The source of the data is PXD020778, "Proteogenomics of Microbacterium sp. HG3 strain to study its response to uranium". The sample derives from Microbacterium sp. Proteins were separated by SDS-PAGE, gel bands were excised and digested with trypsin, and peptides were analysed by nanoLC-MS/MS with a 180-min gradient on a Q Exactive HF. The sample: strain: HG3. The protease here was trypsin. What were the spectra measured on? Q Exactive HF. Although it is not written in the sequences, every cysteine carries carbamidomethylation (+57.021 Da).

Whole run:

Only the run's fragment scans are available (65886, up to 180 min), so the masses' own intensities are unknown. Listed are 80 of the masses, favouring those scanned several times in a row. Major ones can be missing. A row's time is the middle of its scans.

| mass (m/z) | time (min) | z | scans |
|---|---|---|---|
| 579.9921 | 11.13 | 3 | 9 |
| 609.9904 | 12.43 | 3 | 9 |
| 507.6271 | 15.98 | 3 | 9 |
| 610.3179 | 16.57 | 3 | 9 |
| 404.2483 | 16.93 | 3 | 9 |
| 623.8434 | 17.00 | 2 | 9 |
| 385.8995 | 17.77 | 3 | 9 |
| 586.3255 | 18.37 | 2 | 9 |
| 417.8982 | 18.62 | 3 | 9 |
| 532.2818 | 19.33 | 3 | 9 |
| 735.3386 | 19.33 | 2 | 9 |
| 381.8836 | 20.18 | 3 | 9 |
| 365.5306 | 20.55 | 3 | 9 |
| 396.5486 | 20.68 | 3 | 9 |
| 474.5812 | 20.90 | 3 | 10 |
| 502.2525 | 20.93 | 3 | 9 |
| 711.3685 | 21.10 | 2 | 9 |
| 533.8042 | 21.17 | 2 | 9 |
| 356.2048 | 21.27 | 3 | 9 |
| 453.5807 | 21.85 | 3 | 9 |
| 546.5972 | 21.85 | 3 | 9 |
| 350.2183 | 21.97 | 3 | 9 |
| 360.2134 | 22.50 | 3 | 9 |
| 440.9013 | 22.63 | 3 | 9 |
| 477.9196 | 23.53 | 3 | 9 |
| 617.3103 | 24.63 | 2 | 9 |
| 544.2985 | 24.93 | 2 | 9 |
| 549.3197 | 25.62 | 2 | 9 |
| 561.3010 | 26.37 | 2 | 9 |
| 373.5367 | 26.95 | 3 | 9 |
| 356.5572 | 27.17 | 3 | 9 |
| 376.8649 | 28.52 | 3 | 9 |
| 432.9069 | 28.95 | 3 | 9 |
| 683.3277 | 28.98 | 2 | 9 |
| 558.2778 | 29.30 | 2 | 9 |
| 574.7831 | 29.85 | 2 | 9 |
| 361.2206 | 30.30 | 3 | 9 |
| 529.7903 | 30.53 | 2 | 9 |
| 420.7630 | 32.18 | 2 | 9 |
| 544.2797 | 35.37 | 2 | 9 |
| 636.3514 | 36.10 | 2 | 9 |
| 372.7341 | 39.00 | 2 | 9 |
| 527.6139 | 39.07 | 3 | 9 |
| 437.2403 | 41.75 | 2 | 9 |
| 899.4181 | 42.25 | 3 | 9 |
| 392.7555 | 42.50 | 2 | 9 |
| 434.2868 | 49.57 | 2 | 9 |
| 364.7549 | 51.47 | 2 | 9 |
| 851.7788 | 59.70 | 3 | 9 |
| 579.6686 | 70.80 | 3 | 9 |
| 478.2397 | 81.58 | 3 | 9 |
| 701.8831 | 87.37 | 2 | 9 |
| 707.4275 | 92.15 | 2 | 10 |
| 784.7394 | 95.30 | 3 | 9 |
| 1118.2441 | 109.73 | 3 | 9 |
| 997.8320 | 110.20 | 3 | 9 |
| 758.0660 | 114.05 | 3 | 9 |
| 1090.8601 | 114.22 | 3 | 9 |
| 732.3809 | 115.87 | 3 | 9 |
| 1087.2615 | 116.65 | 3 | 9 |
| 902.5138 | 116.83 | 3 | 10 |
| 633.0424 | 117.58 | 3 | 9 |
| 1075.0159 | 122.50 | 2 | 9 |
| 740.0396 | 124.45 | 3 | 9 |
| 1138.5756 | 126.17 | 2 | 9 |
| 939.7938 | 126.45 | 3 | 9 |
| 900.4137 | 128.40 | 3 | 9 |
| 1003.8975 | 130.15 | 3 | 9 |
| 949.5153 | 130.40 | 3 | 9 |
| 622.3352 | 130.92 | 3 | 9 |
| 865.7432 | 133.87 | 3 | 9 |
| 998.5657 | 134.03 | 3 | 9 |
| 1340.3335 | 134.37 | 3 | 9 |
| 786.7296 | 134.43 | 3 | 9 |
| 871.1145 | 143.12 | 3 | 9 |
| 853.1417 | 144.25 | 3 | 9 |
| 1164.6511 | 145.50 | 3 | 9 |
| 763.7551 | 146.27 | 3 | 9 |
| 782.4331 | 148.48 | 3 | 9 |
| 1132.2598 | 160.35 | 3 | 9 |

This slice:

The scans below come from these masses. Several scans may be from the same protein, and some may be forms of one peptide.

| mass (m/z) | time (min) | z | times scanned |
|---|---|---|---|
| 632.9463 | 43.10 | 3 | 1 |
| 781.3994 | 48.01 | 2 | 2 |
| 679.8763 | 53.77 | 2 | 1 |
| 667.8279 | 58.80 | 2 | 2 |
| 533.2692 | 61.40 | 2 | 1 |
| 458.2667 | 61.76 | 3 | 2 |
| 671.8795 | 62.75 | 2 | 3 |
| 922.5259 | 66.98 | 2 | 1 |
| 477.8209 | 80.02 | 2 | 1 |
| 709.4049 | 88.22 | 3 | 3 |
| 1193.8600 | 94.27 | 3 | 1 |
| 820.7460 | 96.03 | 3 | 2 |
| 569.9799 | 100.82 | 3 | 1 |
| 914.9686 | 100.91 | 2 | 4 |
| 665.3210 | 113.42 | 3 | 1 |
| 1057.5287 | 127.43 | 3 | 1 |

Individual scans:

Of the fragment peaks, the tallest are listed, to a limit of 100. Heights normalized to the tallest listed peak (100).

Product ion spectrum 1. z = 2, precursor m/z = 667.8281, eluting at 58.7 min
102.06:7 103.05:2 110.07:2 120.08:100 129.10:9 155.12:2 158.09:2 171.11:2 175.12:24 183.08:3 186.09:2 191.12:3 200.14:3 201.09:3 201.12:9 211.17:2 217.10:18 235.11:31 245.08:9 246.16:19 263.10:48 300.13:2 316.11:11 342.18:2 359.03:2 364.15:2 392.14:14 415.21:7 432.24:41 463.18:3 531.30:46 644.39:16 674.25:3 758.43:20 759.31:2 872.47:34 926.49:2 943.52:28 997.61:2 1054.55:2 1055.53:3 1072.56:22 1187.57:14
Putative peptide: FDEANNIVWAR
Conf.: 0.99
From: Polyphosphate kinase (ppk, A0AAJ5V9S4, Microbacterium maritypicum)
Fragment assignments:
* 120.08 = Imm-F
* 263.10 = b2
* 531.30 = y4
* 432.24 = y3
* 872.47 = y7
* 235.11 = a2
* 943.52 = y8
* 175.12 = y1
* 1072.56 = y9
* 758.43 = y6
* 246.16 = y2
* 644.39 = y5
* 1187.57 = y10
* 392.14 = b3
* 316.11 = internal DEA
* 245.08 = internal DE
* 415.21 = y3-NH3
* 102.06 = Imm-E
* 201.09 = internal EA
* 674.25 = b6-NH3
* 183.08 = internal EA-H2O
* 1055.53 = y9-NH3
* 463.18 = b4
* 186.09 = internal AN
* 158.09 = y1-NH3
* 926.49 = y8-NH3
* 1054.55 = y9-H2O
* 364.15 = a3

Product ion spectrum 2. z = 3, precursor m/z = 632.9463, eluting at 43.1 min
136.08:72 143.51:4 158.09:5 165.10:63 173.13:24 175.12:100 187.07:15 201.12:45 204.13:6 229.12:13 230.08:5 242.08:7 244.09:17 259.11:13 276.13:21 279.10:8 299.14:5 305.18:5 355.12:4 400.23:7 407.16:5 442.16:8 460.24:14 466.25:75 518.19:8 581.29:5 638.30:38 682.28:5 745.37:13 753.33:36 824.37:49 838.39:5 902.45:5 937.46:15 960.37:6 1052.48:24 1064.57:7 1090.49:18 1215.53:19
Putative peptide: FQGGEYYDLADGDGPHR
Conf.: 0.99
Fragment assignments:
* 175.12 = y1
* 466.25 = y4
* 136.08 = Imm-Y
* 824.37 = y8
* 201.12 = internal DL-CO
* 638.30 = y6
* 753.33 = y7
* 1052.48 = y10
* 276.13 = b2
* 1215.53 = y11
* 244.09 = internal GGE
* 187.07 = internal GE
* 229.12 = internal DL
* 259.11 = b2-NH3
* 442.16 = internal YYD
* 279.10 = internal YD
* 960.37 = b8
* 158.09 = y1-NH3
* 682.28 = b6
* 230.08 = internal GDG
* 407.16 = internal GGEY

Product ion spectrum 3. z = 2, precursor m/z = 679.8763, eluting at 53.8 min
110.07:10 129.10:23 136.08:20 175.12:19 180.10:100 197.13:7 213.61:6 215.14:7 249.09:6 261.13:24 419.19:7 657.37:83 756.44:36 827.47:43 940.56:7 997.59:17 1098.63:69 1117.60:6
Putative peptide: IM(+15.99)TGLAVPTNIGR
Conf.: 0.99
From: Polyphosphate kinase (ppk, A0AAJ5V9S4, Microbacterium maritypicum)
Fragment assignments:
* 657.37 = y6
* 1098.63 = y11
* 827.47 = y8
* 756.44 = y7
* 261.13 = b2
* 175.12 = y1
* 997.59 = y10
* 419.19 = b4
* 940.56 = y9
* 197.13 = b2-CH4SO
* 249.09 = internal M(+15.99)T

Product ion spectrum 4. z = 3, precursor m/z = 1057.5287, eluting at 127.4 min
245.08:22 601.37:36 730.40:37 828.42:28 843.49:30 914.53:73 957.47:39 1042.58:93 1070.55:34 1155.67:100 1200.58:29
Putative peptide: LTRNEDVEIEEDESENLIQALEAELLR
Conf.: 0.90
From: Polyphosphate kinase (ppk, A0AAJ5V9S4, Microbacterium maritypicum)
Fragment assignments:
* 1155.67 = y10
* 1042.58 = y9
* 914.53 = y8
* 957.47 = b8
* 730.40 = y6
* 601.37 = y5
* 1070.55 = b9
* 843.49 = y7
* 828.42 = b7
* 245.08 = internal ED

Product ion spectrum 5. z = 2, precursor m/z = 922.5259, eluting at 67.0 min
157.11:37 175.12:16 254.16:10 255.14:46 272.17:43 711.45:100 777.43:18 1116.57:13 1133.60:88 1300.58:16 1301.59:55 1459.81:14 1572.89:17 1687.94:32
Putative peptide: RPPLSPEQIDNVLIPR
Conf.: 0.90
From: ABC transporter permease (NMQ05_07835, A0ACD4BAQ7, Microbacterium maritypicum)
Fragment assignments:
* 711.45 = y6
* 1133.60 = b10
* 255.14 = y2-NH3
* 272.17 = y2
* 157.11 = y1-H2O
* 1687.94 = y15
* 777.43 = b7
* 1572.89 = b14
* 175.12 = y1
* 1116.57 = b10-NH3

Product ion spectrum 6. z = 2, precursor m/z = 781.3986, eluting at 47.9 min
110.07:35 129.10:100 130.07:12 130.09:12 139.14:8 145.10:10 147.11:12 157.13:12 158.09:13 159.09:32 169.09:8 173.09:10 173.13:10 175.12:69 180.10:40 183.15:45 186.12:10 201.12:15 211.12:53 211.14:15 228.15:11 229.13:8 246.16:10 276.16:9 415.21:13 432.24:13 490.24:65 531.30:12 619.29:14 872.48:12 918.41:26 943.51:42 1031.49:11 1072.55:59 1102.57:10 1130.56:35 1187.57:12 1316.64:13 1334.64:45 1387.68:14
Relative to scan 1, this peptide measures about 227.14 Da heavier. Shared peaks include scan 1's y1, y2, y3, y4, y7, y8, y9 and y10. Moved by the same mass: scan 1's b2 to 490.24 (b4 here), b3 to 619.29 (b5 here).
Putative peptide: ARFDEANNIVWAR
Conf.: 0.99
From: Polyphosphate kinase (ppk, A0AAJ5V9S4, Microbacterium maritypicum)
Fragment assignments:
* 175.12 = y1
* 490.24 = b4
* 1072.55 = y9
* 211.12 = b2-NH3
* 1334.64 = y11
* 943.51 = y8
* 1130.56 = b10
* 159.09 = Imm-W
* 918.41 = b8
* 1387.68 = b12
* 619.29 = b5
* 432.24 = y3
* 1316.64 = b11
* 158.09 = y1-NH3
* 415.21 = y3-NH3
* 872.48 = y7
* 531.30 = y4
* 1187.57 = y10
* 1031.49 = b9
* 228.15 = b2
* 246.16 = y2
* 1102.57 = a10
* 229.13 = y2-NH3

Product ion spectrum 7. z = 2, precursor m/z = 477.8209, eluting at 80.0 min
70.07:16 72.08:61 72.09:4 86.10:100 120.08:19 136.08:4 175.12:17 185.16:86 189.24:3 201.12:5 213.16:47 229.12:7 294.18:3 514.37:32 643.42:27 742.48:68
Putative peptide: LVVELLIR
Conf.: 0.99
From: ATP-dependent zinc protease (NMQ05_08340, A0ACD4BAY8, Microbacterium maritypicum)
Fragment assignments:
* 86.10 = Imm-L/I
* 185.16 = a2
* 742.48 = y6
* 72.08 = Imm-V
* 213.16 = b2
* 514.37 = y4
* 643.42 = y5
* 175.12 = y1
* 229.12 = internal VE
* 201.12 = internal VE-CO

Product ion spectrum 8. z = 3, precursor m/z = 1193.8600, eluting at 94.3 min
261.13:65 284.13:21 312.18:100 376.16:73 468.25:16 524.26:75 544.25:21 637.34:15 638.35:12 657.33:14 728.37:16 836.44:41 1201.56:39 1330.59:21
Putative peptide: MIDPALADAGLGDAEDDDFDAIESYDSQLPDHR at M+2
Conf.: 0.60
From: Polyphosphate kinase (ppk, A0AAJ5V9S4, Microbacterium maritypicum), if the peptide is right
Fragment assignments:
* 312.18 = y2
* 524.26 = y4
* 284.13 = internal DPA
* 468.25 = internal PALAD
* 637.34 = y5

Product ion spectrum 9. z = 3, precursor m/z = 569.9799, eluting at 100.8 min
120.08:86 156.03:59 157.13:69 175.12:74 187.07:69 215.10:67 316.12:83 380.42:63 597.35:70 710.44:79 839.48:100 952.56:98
Putative peptide: VDIDAELLELALTHR
Conf.: 0.90
From: Ribonuclease III (rnc, A0ACD4B1G0, Microbacterium maritypicum)
Fragment assignments:
* 839.48 = y7
* 952.56 = y8
* 316.12 = internal DAE
* 710.44 = y6
* 175.12 = y1
* 597.35 = y5
* 187.07 = internal DA
* 215.10 = b2

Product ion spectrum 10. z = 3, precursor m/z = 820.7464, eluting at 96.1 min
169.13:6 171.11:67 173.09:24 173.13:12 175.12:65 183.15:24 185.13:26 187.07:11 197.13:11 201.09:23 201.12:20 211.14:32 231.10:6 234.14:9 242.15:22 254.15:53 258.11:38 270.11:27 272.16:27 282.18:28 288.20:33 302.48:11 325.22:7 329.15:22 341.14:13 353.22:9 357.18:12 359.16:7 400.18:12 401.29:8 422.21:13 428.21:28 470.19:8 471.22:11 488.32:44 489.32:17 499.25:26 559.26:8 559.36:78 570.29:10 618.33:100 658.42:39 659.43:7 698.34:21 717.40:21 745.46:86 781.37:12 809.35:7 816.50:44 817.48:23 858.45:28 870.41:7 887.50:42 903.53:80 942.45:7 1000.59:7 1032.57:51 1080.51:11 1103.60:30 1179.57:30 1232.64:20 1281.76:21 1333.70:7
Putative peptide: VAADAAAQTAADATEAESASVASLLR
Conf.: 0.65
Runners-up: VAADAAAQTAAEASEAESASVASLLR, 0.35
Fragment assignments for the first candidate:
* 745.46 = y7
* 903.53 = y9
* 559.36 = y5
* 171.11 = b2
* 175.12 = y1
* 254.15 = internal ASL-H2O
* 1032.57 = y10
* 488.32 = y4
* 816.50 = y8
* 658.42 = y6
* 258.11 = internal AAD
* 288.20 = y2
* 1103.60 = y11
* 428.21 = b5
* 272.16 = internal ASL
* 499.25 = b6
* 173.09 = internal TA
* 201.09 = internal EA
* 329.15 = internal AADA
* 242.15 = b3
* 698.34 = b8
* 1232.64 = y12
* 201.12 = internal SL
* 357.18 = b4
* 173.13 = internal SL-CO
* 781.37 = b9-H2O
* 187.07 = internal AD
* 570.29 = b7
* 401.29 = y3
* 1333.70 = y13
* 359.16 = internal TAAD

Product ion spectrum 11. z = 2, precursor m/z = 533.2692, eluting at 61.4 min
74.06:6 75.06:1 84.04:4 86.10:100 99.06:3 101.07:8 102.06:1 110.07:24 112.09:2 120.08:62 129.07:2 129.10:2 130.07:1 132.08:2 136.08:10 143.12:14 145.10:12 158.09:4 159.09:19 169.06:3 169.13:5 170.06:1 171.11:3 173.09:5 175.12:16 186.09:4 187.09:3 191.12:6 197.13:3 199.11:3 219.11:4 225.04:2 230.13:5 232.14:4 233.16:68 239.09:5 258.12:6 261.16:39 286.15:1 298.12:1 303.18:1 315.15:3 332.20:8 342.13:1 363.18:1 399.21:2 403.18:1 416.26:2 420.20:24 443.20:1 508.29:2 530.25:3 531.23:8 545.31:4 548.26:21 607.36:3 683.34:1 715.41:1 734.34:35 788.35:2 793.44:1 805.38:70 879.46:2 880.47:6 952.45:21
Putative peptide: IFAWQGMGR
Conf.: 0.99
From: ABC transporter permease (NMQ05_07835, A0ACD4BAQ7, Microbacterium maritypicum)
Fragment assignments:
* 86.10 = Imm-L/I
* 805.38 = y7
* 233.16 = a2
* 120.08 = Imm-F
* 261.16 = b2
* 734.34 = y6
* 420.20 = y4
* 952.45 = y8
* 548.26 = y5
* 159.09 = Imm-W
* 175.12 = y1
* 332.20 = b3
* 531.23 = y5-NH3
* 101.07 = Imm-Q
* 258.12 = internal AW
* 191.12 = internal FA-CO
* 230.13 = internal AW-CO
* 232.14 = y2
* 219.11 = internal FA
* 84.04 = Imm-Q-NH3
* 186.09 = internal QG
* 158.09 = y1-NH3
* 315.15 = internal WQ
* 112.09 = Imm-R-NH3
* 788.35 = y7-NH3
* 363.18 = y3
* 403.18 = y4-NH3
* 443.20 = internal AWQG

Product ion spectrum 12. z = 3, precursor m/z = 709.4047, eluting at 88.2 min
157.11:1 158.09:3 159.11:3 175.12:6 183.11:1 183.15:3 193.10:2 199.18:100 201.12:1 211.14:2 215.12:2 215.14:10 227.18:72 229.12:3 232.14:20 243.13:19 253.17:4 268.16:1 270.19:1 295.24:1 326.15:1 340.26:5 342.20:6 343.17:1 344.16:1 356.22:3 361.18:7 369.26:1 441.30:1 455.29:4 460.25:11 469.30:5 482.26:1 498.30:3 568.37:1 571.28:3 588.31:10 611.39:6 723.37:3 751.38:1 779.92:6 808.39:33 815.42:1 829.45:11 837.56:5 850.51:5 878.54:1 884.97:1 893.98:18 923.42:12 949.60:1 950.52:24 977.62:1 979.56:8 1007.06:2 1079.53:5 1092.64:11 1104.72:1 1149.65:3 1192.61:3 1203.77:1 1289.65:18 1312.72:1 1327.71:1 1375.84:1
Putative peptide: LLIEVLRPLGVDGYQVEGR
Conf.: 0.99
Fragment assignments:
* 199.18 = a2
* 227.18 = b2
* 808.39 = y7
* 950.52 = y17++
* 232.14 = y2
* 243.13 = internal IE
* 893.98 = y16++
* 1289.65 = y12
* 923.42 = y8
* 829.45 = y15++
* 460.25 = y4
* 588.31 = y5
* 215.14 = internal IE-CO
* 361.18 = y3
* 342.20 = internal IEV
* 779.92 = y14++
* 175.12 = y1
* 340.26 = b3
* 469.30 = b4
* 1079.53 = y10
* 837.56 = b7
* 455.29 = internal LIEV
* 498.30 = internal EVLR
* 356.22 = internal LIE
* 183.15 = internal PL-CO
* 158.09 = y1-NH3
* 723.37 = y13++
* 571.28 = y5-NH3
* 1192.61 = y11
* 229.12 = internal EV
* 1007.06 = y18++
* 211.14 = internal PL
* 215.12 = y2-NH3
* 1104.72 = b10
* 441.30 = a4
* 884.97 = y16-H2O++
* 369.26 = internal VLR
* 482.26 = internal PLGVD
* 568.37 = b5
* 1375.84 = b13
* 201.12 = internal EV-CO
* 157.11 = y1-H2O
* 268.16 = internal PLG
* 270.19 = internal LR
* 1203.77 = b11
* 344.16 = y3-NH3
* 751.38 = y6

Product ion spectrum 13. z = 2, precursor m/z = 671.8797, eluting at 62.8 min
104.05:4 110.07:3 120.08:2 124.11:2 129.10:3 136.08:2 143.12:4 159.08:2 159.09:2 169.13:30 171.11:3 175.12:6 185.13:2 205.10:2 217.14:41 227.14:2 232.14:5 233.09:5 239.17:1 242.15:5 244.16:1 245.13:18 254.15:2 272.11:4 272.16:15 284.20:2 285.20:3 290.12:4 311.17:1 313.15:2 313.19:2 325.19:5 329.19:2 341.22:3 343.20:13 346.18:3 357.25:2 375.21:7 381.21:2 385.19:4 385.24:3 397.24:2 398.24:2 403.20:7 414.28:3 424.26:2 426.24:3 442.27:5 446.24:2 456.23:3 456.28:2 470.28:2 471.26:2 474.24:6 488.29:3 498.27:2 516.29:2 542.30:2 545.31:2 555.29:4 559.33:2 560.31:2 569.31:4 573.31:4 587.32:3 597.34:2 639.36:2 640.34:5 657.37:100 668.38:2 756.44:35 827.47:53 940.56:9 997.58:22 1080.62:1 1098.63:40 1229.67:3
Compared with scan 3, the neutral mass is about 15.99 Da lighter. Recurring here: scan 3's y1, y6, y7, y8, y9, y10 and y11. Shifted by that mass: that scan's b2 to 245.13, b4 to 403.20.
Putative peptide: IMTGLAVPTNIGR
Conf.: 0.99
From: Polyphosphate kinase (ppk, A0AAJ5V9S4, Microbacterium maritypicum)
Fragment assignments:
* 657.37 = y6
* 827.47 = y8
* 217.14 = a2
* 1098.63 = y11
* 756.44 = y7
* 997.58 = y10
* 245.13 = b2
* 272.16 = internal TGL
* 343.20 = internal TGLA
* 940.56 = y9
* 375.21 = a4
* 403.20 = b4
* 175.12 = y1
* 640.34 = y6-NH3
* 233.09 = internal MT
* 242.15 = internal GLA
* 232.14 = y2
* 290.12 = internal MTG
* 569.31 = b6-H2O
* 385.19 = b4-H2O
* 272.11 = internal MTG-H2O
* 143.12 = internal GL-CO
* 104.05 = Imm-M
* 488.29 = a5
* 346.18 = b3
* 1229.67 = y12
* 587.32 = b6
* 171.11 = internal GL
* 426.24 = internal PTNI
* 341.22 = internal GLAV
* 159.08 = internal TG
* 313.15 = internal PTN
* 668.38 = b7-H2O
* 254.15 = internal TGL-H2O
* 542.30 = y5-H2O
* 498.27 = b5-H2O
* 284.20 = internal LAV
* 516.29 = b5
* 329.19 = y6++
* 205.10 = internal MT-CO
* 560.31 = y5
* 559.33 = a6
* 185.13 = internal LA
* 639.36 = y6-H2O
* 1080.62 = y11-H2O

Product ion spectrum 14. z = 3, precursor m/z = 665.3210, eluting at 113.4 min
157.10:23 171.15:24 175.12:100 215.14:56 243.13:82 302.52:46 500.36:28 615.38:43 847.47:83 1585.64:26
Putative peptide: LEITDDMDDVTMDLLVR
Conf.: 0.90
From: Polyphosphate kinase (ppk, A0AAJ5V9S4, Microbacterium maritypicum)
Fragment assignments:
* 175.12 = y1
* 847.47 = y7
* 243.13 = b2
* 215.14 = a2
* 615.38 = y5

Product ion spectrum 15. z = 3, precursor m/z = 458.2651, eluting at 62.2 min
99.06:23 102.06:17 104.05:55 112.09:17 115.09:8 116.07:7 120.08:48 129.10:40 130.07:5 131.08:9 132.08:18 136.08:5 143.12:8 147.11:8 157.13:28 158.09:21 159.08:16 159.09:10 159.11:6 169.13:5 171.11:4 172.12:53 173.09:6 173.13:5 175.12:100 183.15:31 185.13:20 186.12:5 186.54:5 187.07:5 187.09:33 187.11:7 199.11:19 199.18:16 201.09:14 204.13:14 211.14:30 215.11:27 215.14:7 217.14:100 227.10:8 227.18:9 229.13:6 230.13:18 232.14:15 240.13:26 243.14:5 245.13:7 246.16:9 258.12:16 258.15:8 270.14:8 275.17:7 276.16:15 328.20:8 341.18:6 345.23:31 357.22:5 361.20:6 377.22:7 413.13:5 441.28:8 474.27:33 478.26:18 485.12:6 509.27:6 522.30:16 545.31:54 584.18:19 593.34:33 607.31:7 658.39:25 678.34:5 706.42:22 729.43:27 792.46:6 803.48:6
Putative peptide: ASVVSTVALAEVAR
Conf.: 0.99
From: Ribonuclease III (rnc, A0ACD4B1G0, Microbacterium maritypicum)
Fragment assignments:
* 175.12 = y1
* 545.31 = y5
* 474.27 = y4
* 345.23 = y3
* 729.43 = y7
* 240.13 = b3-H2O
* 658.39 = y6
* 158.09 = y1-NH3
* 102.06 = Imm-E
* 112.09 = Imm-R-NH3
* 159.08 = b2
* 131.08 = a2
* 246.16 = y2
* 328.20 = y3-NH3
* 229.13 = y2-NH3
* 357.22 = b4

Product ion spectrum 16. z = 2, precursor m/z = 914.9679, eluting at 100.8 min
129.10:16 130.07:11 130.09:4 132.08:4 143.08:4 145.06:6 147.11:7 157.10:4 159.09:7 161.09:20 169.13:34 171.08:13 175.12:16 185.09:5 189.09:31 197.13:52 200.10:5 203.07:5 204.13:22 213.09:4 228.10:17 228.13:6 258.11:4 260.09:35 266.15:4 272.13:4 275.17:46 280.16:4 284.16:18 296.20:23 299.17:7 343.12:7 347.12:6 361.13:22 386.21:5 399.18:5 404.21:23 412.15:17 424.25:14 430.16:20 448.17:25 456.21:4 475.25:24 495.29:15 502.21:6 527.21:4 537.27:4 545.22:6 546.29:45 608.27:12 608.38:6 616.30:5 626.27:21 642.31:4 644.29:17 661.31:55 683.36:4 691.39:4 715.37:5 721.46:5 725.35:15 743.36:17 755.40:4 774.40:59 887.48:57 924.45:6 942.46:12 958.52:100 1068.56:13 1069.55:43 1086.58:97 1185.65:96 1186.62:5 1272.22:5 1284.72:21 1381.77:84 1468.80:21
Putative peptide: TSGDSPVVQALIDAAEAGK
Conf.: 0.99
From: Polyphosphate kinase (ppk, A0AAJ5V9S4, Microbacterium maritypicum)
Fragment assignments:
* 958.52 = y10
* 1086.58 = y11
* 1185.65 = y12
* 1381.77 = y14
* 774.40 = y8
* 887.48 = y9
* 661.31 = y7
* 197.13 = internal PV
* 275.17 = y3
* 546.29 = y6
* 1069.55 = y11-NH3
* 260.09 = internal SGD
* 169.13 = internal PV-CO
* 189.09 = b2
* 448.17 = b5
* 475.25 = y5
* 404.21 = y4
* 296.20 = internal PVV
* 204.13 = y2
* 361.13 = b4
* 626.27 = b7-H2O
* 1468.80 = y15
* 1284.72 = y13
* 161.09 = a2
* 430.16 = b5-H2O
* 284.16 = internal SPV
* 228.10 = b3-H2O
* 644.29 = b7
* 743.36 = b8
* 129.10 = y1-H2O
* 725.35 = b8-H2O
* 495.29 = internal PVVQA
* 424.25 = internal PVVQ
* 1068.56 = y11-H2O
* 171.08 = b2-H2O
* 942.46 = b10
* 147.11 = y1
* 343.12 = b4-H2O
* 299.17 = internal VQA
* 608.38 = internal PVVQAL
* 145.06 = internal SG
* 924.45 = b10-H2O
* 347.12 = internal SGDS
* 545.22 = b6
* 228.13 = internal VQ
* 386.21 = y4-H2O
* 185.09 = internal SP
* 203.07 = internal DS
* 616.30 = a7
* 715.37 = a8
* 200.10 = internal QA
* 130.09 = y1-NH3
* 266.15 = internal SPV-H2O
* 527.21 = b6-H2O
* 691.39 = y14++
* 258.11 = internal DAA
* 143.08 = internal AA
* 272.13 = internal AAE
* 157.10 = internal SP-CO

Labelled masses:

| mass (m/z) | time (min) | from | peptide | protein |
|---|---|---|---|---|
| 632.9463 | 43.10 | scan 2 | FQGGEYYDLADGDGPHR | - |
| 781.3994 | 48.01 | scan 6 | ARFDEANNIVWAR | ppk |
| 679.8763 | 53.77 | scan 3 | IM(+15.99)TGLAVPTNIGR | ppk |
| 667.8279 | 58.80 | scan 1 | FDEANNIVWAR | ppk |
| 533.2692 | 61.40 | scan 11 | IFAWQGMGR | ABC transporter permease (A0ACD4BAQ7) |
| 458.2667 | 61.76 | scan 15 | ASVVSTVALAEVAR | rnc |
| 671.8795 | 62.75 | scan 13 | IMTGLAVPTNIGR | ppk |
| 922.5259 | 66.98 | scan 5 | RPPLSPEQIDNVLIPR | ABC transporter permease (A0ACD4BAQ7) |
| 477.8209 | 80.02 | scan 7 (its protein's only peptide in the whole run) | LVVELLIR | ATP-dependent zinc protease (A0ACD4BAY8) (rests on one peptide) |
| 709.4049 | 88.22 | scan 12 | LLIEVLRPLGVDGYQVEGR | - |
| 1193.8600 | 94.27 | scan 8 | MIDPALADAGLGDAEDDDFDAIESYDSQLPDHR at M+2 (uncertain) | ppk, if the peptide is right |
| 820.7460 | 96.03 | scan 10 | VAADAAAQTAADATEAESASVASLLR (uncertain) | - |
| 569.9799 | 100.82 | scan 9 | VDIDAELLELALTHR | rnc |
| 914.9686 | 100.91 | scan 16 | TSGDSPVVQALIDAAEAGK | ppk |
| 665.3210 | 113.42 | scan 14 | LEITDDMDDVTMDLLVR | ppk |
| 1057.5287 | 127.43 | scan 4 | LTRNEDVEIEEDESENLIQALEAELLR | ppk |

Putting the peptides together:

- Scans 1, 3, 4, 6, 13, 14 and 16: 6 peptides of Polyphosphate kinase (ppk, A0AAJ5V9S4, Microbacterium maritypicum). These scans cover residues 88-100, 252-278, 287-303, 404-422 and 432-444 of its 721 residues. Scan 8 may belong here too.
- Scans 5 and 11: 2 peptides of ABC transporter permease (NMQ05_07835, A0ACD4BAQ7, Microbacterium maritypicum). These scans cover residues 41-56 and 273-281 of its 327 residues.
- Scans 9 and 15: 2 peptides of Ribonuclease III (rnc, A0ACD4B1G0, Microbacterium maritypicum). These scans cover residues 10-24 and 72-85 of its 223 residues.